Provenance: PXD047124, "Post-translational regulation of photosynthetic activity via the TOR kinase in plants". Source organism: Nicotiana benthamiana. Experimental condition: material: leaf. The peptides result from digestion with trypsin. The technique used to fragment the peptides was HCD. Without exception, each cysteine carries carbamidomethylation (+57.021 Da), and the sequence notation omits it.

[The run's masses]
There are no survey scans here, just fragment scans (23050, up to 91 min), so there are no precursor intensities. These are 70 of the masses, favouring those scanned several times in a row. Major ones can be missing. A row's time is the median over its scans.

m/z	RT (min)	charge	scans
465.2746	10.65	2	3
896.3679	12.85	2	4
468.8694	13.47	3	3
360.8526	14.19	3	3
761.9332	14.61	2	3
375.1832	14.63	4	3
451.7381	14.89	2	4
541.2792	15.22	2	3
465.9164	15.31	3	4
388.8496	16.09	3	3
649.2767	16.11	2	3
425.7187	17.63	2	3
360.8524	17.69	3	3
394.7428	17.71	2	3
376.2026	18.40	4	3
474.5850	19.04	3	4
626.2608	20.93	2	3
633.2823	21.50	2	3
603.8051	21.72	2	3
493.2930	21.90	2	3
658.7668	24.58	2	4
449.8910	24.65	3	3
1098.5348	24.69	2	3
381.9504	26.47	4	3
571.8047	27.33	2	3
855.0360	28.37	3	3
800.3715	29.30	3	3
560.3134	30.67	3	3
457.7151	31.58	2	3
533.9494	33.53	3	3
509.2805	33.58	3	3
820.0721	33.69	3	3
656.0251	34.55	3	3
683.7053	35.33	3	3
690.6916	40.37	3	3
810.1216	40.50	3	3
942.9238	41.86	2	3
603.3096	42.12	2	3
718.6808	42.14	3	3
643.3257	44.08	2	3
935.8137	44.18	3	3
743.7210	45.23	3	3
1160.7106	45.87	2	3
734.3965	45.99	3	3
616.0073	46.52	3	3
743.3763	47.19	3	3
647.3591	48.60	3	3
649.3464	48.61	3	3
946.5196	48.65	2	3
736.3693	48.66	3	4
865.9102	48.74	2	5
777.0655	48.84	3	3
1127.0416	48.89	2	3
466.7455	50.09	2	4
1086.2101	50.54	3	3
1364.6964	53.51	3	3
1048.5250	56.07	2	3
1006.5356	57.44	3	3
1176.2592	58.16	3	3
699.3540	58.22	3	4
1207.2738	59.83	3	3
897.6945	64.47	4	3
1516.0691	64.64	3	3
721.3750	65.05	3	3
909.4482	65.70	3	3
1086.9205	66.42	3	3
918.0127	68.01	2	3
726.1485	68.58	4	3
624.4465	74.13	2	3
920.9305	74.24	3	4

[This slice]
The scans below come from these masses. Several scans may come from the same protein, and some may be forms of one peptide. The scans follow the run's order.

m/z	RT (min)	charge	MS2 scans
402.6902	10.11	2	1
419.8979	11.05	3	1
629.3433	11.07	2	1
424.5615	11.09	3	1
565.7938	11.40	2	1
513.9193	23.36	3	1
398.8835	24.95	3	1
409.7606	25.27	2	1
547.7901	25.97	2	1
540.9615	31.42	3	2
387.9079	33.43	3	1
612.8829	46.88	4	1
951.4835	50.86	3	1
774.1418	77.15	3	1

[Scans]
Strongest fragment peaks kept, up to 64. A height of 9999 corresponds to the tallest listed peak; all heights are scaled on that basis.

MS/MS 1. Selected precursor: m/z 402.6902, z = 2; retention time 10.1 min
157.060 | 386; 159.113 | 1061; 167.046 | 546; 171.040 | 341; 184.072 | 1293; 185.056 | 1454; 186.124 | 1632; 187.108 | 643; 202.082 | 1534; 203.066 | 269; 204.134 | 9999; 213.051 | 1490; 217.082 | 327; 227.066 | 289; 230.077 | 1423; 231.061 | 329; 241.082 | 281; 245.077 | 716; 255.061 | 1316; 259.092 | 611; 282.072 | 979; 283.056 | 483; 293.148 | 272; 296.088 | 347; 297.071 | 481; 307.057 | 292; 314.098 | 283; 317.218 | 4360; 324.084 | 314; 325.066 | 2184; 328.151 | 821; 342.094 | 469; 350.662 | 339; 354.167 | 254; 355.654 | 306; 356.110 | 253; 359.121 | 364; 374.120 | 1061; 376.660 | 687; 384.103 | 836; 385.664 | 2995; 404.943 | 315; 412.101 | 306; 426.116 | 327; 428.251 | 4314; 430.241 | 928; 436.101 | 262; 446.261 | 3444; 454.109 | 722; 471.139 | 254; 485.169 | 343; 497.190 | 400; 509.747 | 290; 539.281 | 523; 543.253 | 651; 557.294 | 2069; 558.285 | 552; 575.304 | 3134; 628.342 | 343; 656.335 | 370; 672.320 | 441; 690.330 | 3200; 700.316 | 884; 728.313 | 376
Ion assignments: 204.134 y2; 317.218 y3; 446.261 y4; 575.304 y5; 690.330 y6; 230.077 b2; 359.121 b3; 186.124 y2-18; 187.108 y2-17; 428.251 y4-18; 557.294 y5-18; 672.320 y6-18; 213.051 b2-17; 342.094 b3-17; 471.139 b4-17; 202.082 a2; 217.082 internal DE-28; 227.066 internal DE-18; 241.082 internal EE-18; 245.077 internal DE; 259.092 internal EE; 356.110 internal DEE-18; 374.120 internal DEE
Best candidate: NDEELGK - firm
Protein: Histone H2A (LOC104218071, A0A1U7VWI1, Nicotiana sylvestris)

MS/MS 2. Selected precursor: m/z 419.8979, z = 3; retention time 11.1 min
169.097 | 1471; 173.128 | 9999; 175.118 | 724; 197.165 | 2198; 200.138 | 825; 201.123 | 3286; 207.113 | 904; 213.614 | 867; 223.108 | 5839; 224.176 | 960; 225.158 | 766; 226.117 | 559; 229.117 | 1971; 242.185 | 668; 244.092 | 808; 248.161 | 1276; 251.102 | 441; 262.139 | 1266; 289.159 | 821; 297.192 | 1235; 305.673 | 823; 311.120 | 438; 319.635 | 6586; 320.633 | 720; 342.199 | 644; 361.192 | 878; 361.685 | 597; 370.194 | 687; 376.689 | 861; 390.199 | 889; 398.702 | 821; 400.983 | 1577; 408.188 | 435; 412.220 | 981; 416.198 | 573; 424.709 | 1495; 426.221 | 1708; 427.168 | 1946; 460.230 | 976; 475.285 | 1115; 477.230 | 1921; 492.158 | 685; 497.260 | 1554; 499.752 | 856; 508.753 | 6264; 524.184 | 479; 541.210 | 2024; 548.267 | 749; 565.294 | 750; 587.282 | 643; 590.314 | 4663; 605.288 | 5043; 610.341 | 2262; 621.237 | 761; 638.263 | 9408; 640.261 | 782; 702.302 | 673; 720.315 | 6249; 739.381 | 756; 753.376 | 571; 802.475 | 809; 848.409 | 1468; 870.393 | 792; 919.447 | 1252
Ion assignments: 262.139 y2; 390.199 y4; 477.230 y5; 548.267 y6; 605.288 y7; 720.315 y8; 848.409 y9; 424.709 y9^2; 919.447 y10; 460.230 y10^2; 508.753 y11^2; 565.294 y12^2; 242.185 b2; 587.282 y7-18; 702.302 y8-18; 416.198 y9-17^2; 499.752 y11-18^2; 224.176 b2-18; 225.158 b2-17; 244.092 internal DGA; 297.192 internal PAK; 412.220 internal PAKD
Best candidate: KLPAKDGASGADK - firm
Protein: Histone H2B (LOC104247392, A0A1U7YEY5, Nicotiana sylvestris)

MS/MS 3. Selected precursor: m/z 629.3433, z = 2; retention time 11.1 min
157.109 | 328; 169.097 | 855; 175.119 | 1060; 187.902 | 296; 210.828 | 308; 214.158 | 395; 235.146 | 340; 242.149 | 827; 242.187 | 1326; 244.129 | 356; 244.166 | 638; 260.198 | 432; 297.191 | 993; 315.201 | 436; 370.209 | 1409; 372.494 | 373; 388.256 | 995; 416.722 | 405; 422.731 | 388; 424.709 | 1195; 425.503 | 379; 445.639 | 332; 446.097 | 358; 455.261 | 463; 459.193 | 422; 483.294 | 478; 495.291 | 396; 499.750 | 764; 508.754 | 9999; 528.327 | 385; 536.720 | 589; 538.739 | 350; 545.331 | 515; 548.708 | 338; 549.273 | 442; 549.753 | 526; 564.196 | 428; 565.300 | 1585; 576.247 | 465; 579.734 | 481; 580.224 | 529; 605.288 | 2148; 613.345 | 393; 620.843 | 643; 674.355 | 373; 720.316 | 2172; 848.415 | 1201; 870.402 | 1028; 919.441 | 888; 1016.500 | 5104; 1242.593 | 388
The same neutral mass as scan 2, in a different charge state and at about the same time. Shared peaks include scan 2's b2, y7, y8, y9, y9^2, y10, y11^2 and y12^2.
Ion assignments: 605.288 y7; 720.316 y8; 848.415 y9; 424.709 y9^2; 919.441 y10; 1016.500 y11; 508.754 y11^2; 565.300 y12^2; 242.187 b2; 244.129 y2-18; 499.750 y11-18^2; 169.097 internal PA; 297.191 internal PAK
Best candidate: KLPAKDGASGADK - firm
Protein: Histone H2B (LOC104247392, A0A1U7YEY5, Nicotiana sylvestris)

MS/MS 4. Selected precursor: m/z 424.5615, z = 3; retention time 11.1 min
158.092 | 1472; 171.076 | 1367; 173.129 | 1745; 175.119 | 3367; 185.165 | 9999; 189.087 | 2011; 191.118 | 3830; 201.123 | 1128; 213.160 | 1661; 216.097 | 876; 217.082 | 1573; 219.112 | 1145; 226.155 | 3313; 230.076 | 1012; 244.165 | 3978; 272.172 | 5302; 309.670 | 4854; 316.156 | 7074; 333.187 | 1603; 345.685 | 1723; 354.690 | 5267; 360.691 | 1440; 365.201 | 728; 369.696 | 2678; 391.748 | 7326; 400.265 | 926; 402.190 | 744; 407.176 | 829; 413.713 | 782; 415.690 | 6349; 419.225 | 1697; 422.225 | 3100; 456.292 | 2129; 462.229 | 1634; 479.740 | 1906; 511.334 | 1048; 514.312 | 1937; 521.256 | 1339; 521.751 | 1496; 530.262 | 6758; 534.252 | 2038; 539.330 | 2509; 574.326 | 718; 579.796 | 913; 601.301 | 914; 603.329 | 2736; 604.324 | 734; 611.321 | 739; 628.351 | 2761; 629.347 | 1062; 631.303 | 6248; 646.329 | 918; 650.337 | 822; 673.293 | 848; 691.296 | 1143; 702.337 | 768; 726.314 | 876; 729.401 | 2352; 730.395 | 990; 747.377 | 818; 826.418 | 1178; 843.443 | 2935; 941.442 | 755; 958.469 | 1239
Ion assignments: 175.119 y1; 272.172 y2; 400.265 y3; 514.312 y4; 628.351 y5; 729.401 y6; 365.201 y6^2; 843.443 y7; 422.225 y7^2; 958.469 y8; 479.740 y8^2; 530.262 y9^2; 579.796 y10^2; 213.160 b2; 158.092 y1-17; 611.321 y5-17; 826.418 y7-17; 413.713 y7-17^2; 941.442 y8-17; 521.256 y9-18^2; 521.751 y9-17^2; 185.165 a2
Best candidate: LVTDNTNNKPR - firm
Protein: U1 small nuclear ribonucleoprotein 70 kDa (LOC104228336, A0A1U7WWM7, Nicotiana sylvestris)
Further peaks fit a co-eluting peptide: FAPDANSK/2 at m/z 425.21, with 219.112 b2; 419.225 y4; 534.252 y5; 631.303 y6; 702.337 y7

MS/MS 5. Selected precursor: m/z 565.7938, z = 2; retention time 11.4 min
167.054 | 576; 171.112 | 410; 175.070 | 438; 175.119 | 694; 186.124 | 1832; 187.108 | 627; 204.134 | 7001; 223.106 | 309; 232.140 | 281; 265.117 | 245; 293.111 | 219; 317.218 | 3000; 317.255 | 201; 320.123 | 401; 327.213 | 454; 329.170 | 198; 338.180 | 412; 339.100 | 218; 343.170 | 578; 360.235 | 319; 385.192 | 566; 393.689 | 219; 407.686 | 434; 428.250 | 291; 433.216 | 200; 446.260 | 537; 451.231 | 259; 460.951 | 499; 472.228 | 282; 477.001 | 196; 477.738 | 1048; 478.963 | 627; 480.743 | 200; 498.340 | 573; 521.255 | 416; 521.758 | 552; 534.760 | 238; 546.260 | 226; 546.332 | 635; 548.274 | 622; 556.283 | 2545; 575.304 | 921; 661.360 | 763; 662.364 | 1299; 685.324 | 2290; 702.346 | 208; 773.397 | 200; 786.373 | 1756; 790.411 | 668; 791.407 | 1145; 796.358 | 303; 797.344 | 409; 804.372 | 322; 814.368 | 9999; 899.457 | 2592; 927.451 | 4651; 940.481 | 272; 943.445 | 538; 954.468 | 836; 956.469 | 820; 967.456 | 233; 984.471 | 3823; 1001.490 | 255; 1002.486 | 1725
Compared with scan 1, this peptide measures about 326.21 Da heavier. Recurring here: scan 1's y2, y3, y4 and y5. Shifted by that mass: scan 1's b2 to 556.283 (b5 here), b3 to 685.324 (b6 here).
Ion assignments: 204.134 y2; 317.218 y3; 446.260 y4; 575.304 y5; 804.372 y7; 480.743 y8^2; 171.112 b2; 327.213 b3; 556.283 b5; 685.324 b6; 343.170 b6^2; 814.368 b7; 407.686 b7^2; 927.451 b8; 984.471 b9; 186.124 y2-18; 187.108 y2-17; 428.250 y4-18; 393.689 y7-18^2; 943.445 y8-17; 472.228 y8-17^2; 521.758 y9-17^2; 796.358 b7-18; 797.344 b7-17; 967.456 b9-17; 786.373 a7; 899.457 a8
Best candidate: AVRNDEELGK - firm
Protein: Histone H2A (LOC104218071, A0A1U7VWI1, Nicotiana sylvestris)

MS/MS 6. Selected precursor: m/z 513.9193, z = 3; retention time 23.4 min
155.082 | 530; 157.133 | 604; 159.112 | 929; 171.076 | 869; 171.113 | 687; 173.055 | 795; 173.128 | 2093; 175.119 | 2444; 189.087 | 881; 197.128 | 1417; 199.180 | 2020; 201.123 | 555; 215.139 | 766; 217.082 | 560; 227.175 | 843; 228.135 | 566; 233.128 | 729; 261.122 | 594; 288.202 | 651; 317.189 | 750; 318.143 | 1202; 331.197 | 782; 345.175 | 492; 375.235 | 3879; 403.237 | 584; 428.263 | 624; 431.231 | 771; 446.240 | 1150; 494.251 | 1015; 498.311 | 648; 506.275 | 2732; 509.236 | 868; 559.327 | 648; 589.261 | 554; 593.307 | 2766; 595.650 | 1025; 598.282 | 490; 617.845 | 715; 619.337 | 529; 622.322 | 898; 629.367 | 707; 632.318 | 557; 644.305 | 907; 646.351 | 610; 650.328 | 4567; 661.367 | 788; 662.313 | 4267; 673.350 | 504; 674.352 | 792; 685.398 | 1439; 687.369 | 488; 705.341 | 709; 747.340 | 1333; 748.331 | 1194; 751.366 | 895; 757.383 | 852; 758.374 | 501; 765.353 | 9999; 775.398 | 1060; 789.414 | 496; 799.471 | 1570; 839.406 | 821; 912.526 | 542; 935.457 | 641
Ion assignments: 175.119 y1; 288.202 y2; 375.235 y3; 506.275 y4; 593.307 y5; 650.328 y6; 765.353 y7; 935.457 y9; 217.082 b2; 345.175 b3; 662.313 b6; 775.398 b7; 632.318 y6-18; 747.340 y7-18; 748.331 y7-17; 644.305 b6-18; 757.383 b7-18; 758.374 b7-17; 189.087 a2; 171.113 internal GI; 173.055 internal N[Deamidated]G; 173.128 internal SL-28; 201.123 internal SL; 233.128 internal PY-28; 261.122 internal PY; 318.143 internal PYG; 431.231 internal PYGI; 446.240 internal KPYG
Best candidate: TDKPYGIN[Deamidated]GSMSLR - firm
Protein: Photosystem II 10 kDa polypeptide, chloroplastic (PSBR, Q40519, Nicotiana tabacum)

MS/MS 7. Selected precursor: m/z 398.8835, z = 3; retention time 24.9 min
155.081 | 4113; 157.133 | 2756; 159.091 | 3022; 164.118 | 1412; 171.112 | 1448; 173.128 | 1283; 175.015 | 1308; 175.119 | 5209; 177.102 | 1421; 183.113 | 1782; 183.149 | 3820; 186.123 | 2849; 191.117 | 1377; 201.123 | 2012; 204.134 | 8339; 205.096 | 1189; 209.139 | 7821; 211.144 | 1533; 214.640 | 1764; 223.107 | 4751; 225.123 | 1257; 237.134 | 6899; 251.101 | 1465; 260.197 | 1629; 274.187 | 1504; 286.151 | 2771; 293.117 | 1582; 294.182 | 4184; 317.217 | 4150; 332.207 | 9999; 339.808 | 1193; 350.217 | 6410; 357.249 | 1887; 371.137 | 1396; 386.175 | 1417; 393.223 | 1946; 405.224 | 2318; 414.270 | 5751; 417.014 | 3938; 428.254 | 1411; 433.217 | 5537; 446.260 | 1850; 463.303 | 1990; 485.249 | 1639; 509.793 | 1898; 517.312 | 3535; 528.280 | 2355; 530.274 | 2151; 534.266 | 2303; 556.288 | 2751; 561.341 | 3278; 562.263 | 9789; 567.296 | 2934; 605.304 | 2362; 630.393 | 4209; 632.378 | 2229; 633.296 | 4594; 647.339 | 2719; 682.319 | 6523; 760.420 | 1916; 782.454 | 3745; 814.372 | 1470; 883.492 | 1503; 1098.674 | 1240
Ion assignments: 260.197 y2; 357.249 y3; 414.270 y4; 561.341 y5; 632.378 y6; 286.151 b2; 433.217 b3; 562.263 b4; 633.296 b5; 405.224 a3; 534.266 a4; 605.304 a5
Best candidate: REFEAFGPIK via the M+1 peak - firm
Protein: U1 small nuclear ribonucleoprotein 70 kDa (LOC104228336, A0A1U7WWM7, Nicotiana sylvestris)

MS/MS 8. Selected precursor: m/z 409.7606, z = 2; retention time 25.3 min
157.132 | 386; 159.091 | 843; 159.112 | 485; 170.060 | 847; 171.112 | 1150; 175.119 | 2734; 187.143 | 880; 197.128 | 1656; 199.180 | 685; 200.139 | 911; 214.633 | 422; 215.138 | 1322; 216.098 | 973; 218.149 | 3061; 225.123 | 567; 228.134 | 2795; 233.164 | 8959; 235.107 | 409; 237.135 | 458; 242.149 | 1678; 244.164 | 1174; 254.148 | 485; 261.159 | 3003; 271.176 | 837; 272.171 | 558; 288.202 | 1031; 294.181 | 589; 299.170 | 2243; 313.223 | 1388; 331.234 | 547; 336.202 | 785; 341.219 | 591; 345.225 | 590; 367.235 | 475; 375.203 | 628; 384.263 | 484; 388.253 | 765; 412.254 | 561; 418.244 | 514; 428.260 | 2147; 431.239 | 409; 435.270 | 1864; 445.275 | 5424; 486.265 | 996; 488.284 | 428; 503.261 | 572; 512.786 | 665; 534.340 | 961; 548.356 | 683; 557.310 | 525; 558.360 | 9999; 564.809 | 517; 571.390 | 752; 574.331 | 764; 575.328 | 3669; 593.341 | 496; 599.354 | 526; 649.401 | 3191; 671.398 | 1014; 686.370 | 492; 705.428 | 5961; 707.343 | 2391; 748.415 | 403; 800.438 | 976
Ion assignments: 218.149 y2; 331.234 y3; 388.253 y4; 445.275 y5; 558.360 y6; 705.428 y7; 261.159 b2; 488.284 b5; 200.139 y2-18; 313.223 y3-18; 233.164 a2; 171.112 internal IG; 228.134 internal IGG; 242.149 internal GLA; 299.170 internal GGLA; 341.219 internal IGGL; 375.203 internal FIGG
Best candidate: IFIGGLAK - firm
Protein: G-strand specific single-stranded telomere-binding protein 1 (GTBP1, E2F3S8, Nicotiana tabacum)
Further peaks fit a co-eluting peptide: VSQLEHVFIR/3 at m/z 409.90, with 175.119 y1; 288.202 y2; 435.270 y3; 534.340 y4; 671.398 y5; 800.438 y6

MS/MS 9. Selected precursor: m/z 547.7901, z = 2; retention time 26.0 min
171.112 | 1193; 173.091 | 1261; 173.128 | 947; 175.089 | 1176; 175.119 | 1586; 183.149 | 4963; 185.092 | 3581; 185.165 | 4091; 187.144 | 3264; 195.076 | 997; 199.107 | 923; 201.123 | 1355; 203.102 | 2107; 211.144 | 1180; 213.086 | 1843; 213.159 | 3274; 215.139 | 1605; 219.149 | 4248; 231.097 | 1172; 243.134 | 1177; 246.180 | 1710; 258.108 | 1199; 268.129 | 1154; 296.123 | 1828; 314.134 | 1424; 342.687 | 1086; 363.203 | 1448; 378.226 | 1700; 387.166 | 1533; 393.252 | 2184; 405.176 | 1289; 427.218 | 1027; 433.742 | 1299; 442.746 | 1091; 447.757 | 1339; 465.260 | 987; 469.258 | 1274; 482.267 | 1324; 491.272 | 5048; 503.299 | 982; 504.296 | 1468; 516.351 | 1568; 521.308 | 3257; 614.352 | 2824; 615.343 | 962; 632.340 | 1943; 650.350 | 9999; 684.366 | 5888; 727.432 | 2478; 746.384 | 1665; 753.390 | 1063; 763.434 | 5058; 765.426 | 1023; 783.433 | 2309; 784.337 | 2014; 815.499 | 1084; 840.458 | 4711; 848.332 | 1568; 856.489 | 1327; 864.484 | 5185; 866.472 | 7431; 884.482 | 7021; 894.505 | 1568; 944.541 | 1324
Ion assignments: 246.180 y2; 393.252 y3; 521.308 y4; 650.350 y5; 763.434 y6; 864.484 y7; 231.097 b2; 503.299 y4-18; 632.340 y5-18; 213.086 b2-18; 314.134 b3-18; 427.218 b4-18; 203.102 a2; 387.166 internal EQF-18; 405.176 internal EQF
Best candidate: ETTLEQFVK - firm
Protein: G-strand specific single-stranded telomere-binding protein 1 (GTBP1, E2F3S8, Nicotiana tabacum)

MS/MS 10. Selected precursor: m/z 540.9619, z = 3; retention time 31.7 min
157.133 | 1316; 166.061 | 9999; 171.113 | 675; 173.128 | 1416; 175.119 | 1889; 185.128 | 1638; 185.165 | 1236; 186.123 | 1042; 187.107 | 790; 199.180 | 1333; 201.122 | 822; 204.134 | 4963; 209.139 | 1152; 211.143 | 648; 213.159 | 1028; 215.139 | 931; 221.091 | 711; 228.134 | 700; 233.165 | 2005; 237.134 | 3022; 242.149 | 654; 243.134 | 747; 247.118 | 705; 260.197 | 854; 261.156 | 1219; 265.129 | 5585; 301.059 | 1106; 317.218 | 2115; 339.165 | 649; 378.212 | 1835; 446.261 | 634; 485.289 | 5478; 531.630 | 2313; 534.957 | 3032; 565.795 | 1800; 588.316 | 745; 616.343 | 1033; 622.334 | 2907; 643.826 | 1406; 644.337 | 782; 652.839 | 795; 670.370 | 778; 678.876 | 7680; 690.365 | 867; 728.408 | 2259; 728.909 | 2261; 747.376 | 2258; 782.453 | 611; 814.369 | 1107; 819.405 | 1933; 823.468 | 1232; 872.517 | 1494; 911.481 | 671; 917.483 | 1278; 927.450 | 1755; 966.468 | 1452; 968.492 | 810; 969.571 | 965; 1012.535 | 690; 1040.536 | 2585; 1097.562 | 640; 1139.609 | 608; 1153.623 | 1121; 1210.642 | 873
Compared with scan 5, this peptide measures about 490.29 Da heavier. Recurring here: that scan's y2, y3 and y4. Moved by the same mass, divided by the ion's charge: that scan's b6^2 to 588.316 (b10^2 here), b7^2 to 652.839 (b11^2 here).
Ion assignments: 204.134 y2; 317.218 y3; 446.261 y4; 565.795 y10^2; 622.334 y11^2; 678.876 y12^2; 728.408 y13^2; 166.061 b1; 265.129 b2; 378.212 b3; 588.316 b10^2; 652.839 b11^2; 186.123 y2-18; 187.107 y2-17; 670.370 y12-17^2; 247.118 b2-18; 643.826 b11-18^2; 237.134 a2; 534.957 prec-18^3; 157.133 internal LA-28; 171.113 internal AV; 185.128 internal LA; 185.165 internal VL-28; 213.159 internal VL; 215.139 internal EL-28; 243.134 internal EL; 728.909 y13^2 iso1
Best candidate: [Formyl]-HVLLAVRNDEELGK - good
Protein: Histone H2A (LOC104218071, A0A1U7VWI1, Nicotiana sylvestris)

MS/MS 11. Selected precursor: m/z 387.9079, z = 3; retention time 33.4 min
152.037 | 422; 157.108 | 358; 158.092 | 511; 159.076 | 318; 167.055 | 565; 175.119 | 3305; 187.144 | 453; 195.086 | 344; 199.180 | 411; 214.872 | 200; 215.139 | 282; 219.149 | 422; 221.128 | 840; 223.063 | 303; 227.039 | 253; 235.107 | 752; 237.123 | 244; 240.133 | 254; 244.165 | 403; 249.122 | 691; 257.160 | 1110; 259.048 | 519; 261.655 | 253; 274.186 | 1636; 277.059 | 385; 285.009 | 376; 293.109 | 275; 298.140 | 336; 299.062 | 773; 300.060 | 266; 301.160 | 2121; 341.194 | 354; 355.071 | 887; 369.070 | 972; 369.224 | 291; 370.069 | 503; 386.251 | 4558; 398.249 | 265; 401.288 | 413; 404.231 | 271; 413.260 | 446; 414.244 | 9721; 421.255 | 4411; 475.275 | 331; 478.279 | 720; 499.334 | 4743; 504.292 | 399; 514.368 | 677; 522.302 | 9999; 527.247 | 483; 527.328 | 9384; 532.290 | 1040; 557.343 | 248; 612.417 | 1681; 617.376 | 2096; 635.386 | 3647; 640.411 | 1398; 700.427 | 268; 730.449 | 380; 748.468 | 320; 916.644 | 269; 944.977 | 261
Ion assignments: 175.119 y1; 274.186 y2; 421.255 y3; 522.302 y4; 261.655 y4^2; 635.386 y5; 748.468 y6; 301.160 b3; 414.244 b4; 527.328 b5; 640.411 b6; 157.108 y1-18; 158.092 y1-17; 257.160 y2-17; 404.231 y3-17; 504.292 y4-18; 617.376 y5-18; 386.251 a4; 499.334 a5; 612.417 a6; 187.144 internal LT-28; 215.139 internal LT; 221.128 internal TF-28; 249.122 internal TF
Best candidate: RSGILLTFVR - firm
Protein: Small ribosomal subunit protein uS11c (rps11, Q3C1M2, Nicotiana sylvestris)

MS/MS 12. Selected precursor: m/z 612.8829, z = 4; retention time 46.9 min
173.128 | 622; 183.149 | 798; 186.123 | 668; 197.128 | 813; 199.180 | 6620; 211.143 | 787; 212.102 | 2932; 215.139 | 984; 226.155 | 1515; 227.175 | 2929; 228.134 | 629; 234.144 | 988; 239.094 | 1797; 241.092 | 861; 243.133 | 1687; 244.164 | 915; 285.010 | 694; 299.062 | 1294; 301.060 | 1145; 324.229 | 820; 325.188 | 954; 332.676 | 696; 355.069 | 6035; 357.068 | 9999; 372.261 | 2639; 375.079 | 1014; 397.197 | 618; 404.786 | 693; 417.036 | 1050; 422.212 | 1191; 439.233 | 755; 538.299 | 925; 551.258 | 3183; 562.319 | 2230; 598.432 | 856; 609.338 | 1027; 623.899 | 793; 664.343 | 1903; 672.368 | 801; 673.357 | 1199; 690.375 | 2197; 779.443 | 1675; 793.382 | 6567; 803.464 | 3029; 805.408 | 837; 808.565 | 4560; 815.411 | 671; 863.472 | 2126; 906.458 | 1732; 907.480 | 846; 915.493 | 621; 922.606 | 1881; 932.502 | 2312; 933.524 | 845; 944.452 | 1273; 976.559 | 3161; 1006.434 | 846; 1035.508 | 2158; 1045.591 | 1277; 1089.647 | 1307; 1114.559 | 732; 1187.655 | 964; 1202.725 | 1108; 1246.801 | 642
Ion assignments: 372.261 y3; 598.432 y5; 808.565 y7; 404.786 y7^2; 922.606 y8; 1246.801 y11; 623.899 y11^2; 227.175 b2; 1089.647 b12; 1202.725 b13; 199.180 a2; 228.134 internal AGV; 324.229 internal PIL; 325.188 internal LPN; 439.233 internal PNIN
Best candidate: LLAGVTIAHGGVLPNINPILLPKK - good
Protein: Histone H2A (LOC104218071, A0A1U7VWI1, Nicotiana sylvestris)

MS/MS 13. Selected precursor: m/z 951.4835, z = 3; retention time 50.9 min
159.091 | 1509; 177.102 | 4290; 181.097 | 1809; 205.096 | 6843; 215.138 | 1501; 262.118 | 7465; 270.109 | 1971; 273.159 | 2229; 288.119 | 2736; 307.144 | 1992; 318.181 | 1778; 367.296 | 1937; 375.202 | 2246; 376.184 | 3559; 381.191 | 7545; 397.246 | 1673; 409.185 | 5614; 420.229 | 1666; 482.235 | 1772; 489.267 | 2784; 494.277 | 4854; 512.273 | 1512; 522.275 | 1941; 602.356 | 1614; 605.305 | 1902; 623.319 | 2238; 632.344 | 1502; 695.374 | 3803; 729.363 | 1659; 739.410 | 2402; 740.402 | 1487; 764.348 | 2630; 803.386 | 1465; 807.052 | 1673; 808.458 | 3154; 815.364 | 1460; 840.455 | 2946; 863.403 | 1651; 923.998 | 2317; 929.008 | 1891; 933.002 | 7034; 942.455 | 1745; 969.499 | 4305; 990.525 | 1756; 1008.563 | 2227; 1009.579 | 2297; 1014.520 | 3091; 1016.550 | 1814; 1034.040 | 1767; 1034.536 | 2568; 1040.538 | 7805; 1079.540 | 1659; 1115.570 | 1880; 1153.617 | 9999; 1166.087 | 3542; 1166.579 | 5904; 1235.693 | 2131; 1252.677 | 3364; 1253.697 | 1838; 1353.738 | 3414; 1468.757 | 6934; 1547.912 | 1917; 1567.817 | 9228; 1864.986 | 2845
Ion assignments: 376.184 y3; 489.267 y4; 602.356 y5; 739.410 y6; 840.455 y7; 969.499 y8; 1040.538 y9; 1153.617 y10; 1252.677 y11; 1353.738 y12; 1468.757 y13; 1567.817 y14; 1864.986 y17; 933.002 y17^2; 990.525 y18^2; 1034.040 y19^2; 1115.570 y20^2; 1166.087 y21^2; 205.096 b2; 262.118 b3; 409.185 b4; 522.275 b5; 623.319 b6; 923.998 y17-18^2; 605.305 b6-18; 177.102 a2; 381.191 a4; 494.277 a5; 215.138 internal IT; 318.181 internal GFI; 397.246 internal PTVV; 512.273 internal PTVVD; 1034.536 y19^2 iso1
Best candidate: GFGFITYSDPTVVDTVIAETHIINDK - firm
Protein: G-strand specific single-stranded telomere-binding protein 1 (GTBP1, E2F3S8, Nicotiana tabacum)

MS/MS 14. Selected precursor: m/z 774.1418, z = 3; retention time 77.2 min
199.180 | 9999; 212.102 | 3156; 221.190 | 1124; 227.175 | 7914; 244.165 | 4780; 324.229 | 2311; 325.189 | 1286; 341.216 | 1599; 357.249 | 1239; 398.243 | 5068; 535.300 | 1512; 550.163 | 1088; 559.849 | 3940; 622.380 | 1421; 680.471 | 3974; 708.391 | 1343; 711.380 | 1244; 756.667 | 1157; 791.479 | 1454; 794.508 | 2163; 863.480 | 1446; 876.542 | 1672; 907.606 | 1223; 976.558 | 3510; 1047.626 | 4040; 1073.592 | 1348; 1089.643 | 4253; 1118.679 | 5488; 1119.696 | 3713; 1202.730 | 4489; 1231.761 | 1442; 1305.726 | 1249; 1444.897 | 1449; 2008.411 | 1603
Compared with scan 12, the neutral mass is about 128.10 Da lighter. Recurring here: scan 12's b2, b12 and b13. Shifted by that mass, divided by the ion's charge: that scan's y3 to 244.165 (y2 here), y7 to 680.471 (y6 here), y8 to 794.508 (y7 here), y11 to 1118.679 (y10 here), y11^2 to 559.849 (y10^2 here).
Ion assignments: 244.165 y2; 357.249 y3; 680.471 y6; 794.508 y7; 907.606 y8; 1118.679 y10; 559.849 y10^2; 1231.761 y11; 1444.897 y14; 791.479 y15^2; 1047.626 y21^2; 227.175 b2; 876.542 b9; 1089.643 b12; 1202.730 b13; 199.180 a2; 212.102 internal PN; 324.229 internal PIL; 325.189 internal LPN; 341.216 internal LAGV
Best candidate: LLAGVTIAHGGVLPNINPILLPK - good
Protein: Histone H2A (LOC104218071, A0A1U7VWI1, Nicotiana sylvestris)

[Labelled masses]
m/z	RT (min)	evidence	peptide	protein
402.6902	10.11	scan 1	NDEELGK	Histone H2A (A0A1U7VWI1)
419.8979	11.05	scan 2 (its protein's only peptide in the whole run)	KLPAKDGASGADK	Histone H2B (A0A1U7YEY5) (rests on one peptide)
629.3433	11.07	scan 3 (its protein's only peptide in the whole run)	KLPAKDGASGADK	Histone H2B (A0A1U7YEY5) (rests on one peptide)
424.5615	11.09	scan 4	LVTDNTNNKPR	U1 small nuclear ribonucleoprotein 70 kDa (A0A1U7WWM7)
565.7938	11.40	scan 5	AVRNDEELGK	Histone H2A (A0A1U7VWI1)
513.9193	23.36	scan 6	TDKPYGIN[Deamidated]GSMSLR	PSBR
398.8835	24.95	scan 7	REFEAFGPIK via the M+1 peak	U1 small nuclear ribonucleoprotein 70 kDa (A0A1U7WWM7)
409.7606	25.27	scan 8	IFIGGLAK	GTBP1
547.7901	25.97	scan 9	ETTLEQFVK	GTBP1
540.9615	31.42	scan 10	[Formyl]-HVLLAVRNDEELGK	Histone H2A (A0A1U7VWI1)
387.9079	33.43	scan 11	RSGILLTFVR	rps11
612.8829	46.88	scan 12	LLAGVTIAHGGVLPNINPILLPKK	Histone H2A (A0A1U7VWI1)
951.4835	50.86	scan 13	GFGFITYSDPTVVDTVIAETHIINDK	GTBP1
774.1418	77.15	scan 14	LLAGVTIAHGGVLPNINPILLPK	Histone H2A (A0A1U7VWI1)

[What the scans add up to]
- Scans 1, 5, 10, 12 and 14: 5 peptides of Histone H2A (LOC104218071, A0A1U7VWI1, Nicotiana sylvestris). These scans cover residues 91-128 of its 150 residues.
- Scans 4 and 7: 2 peptides of U1 small nuclear ribonucleoprotein 70 kDa (LOC104228336, A0A1U7WWM7, Nicotiana sylvestris). These scans cover residues 155-164 and 168-178 of its 473 residues.
- Scans 8, 9 and 13: 3 peptides of G-strand specific single-stranded telomere-binding protein 1 (GTBP1, E2F3S8, Nicotiana tabacum). These scans cover residues 17-33 and 57-82 of its 346 residues.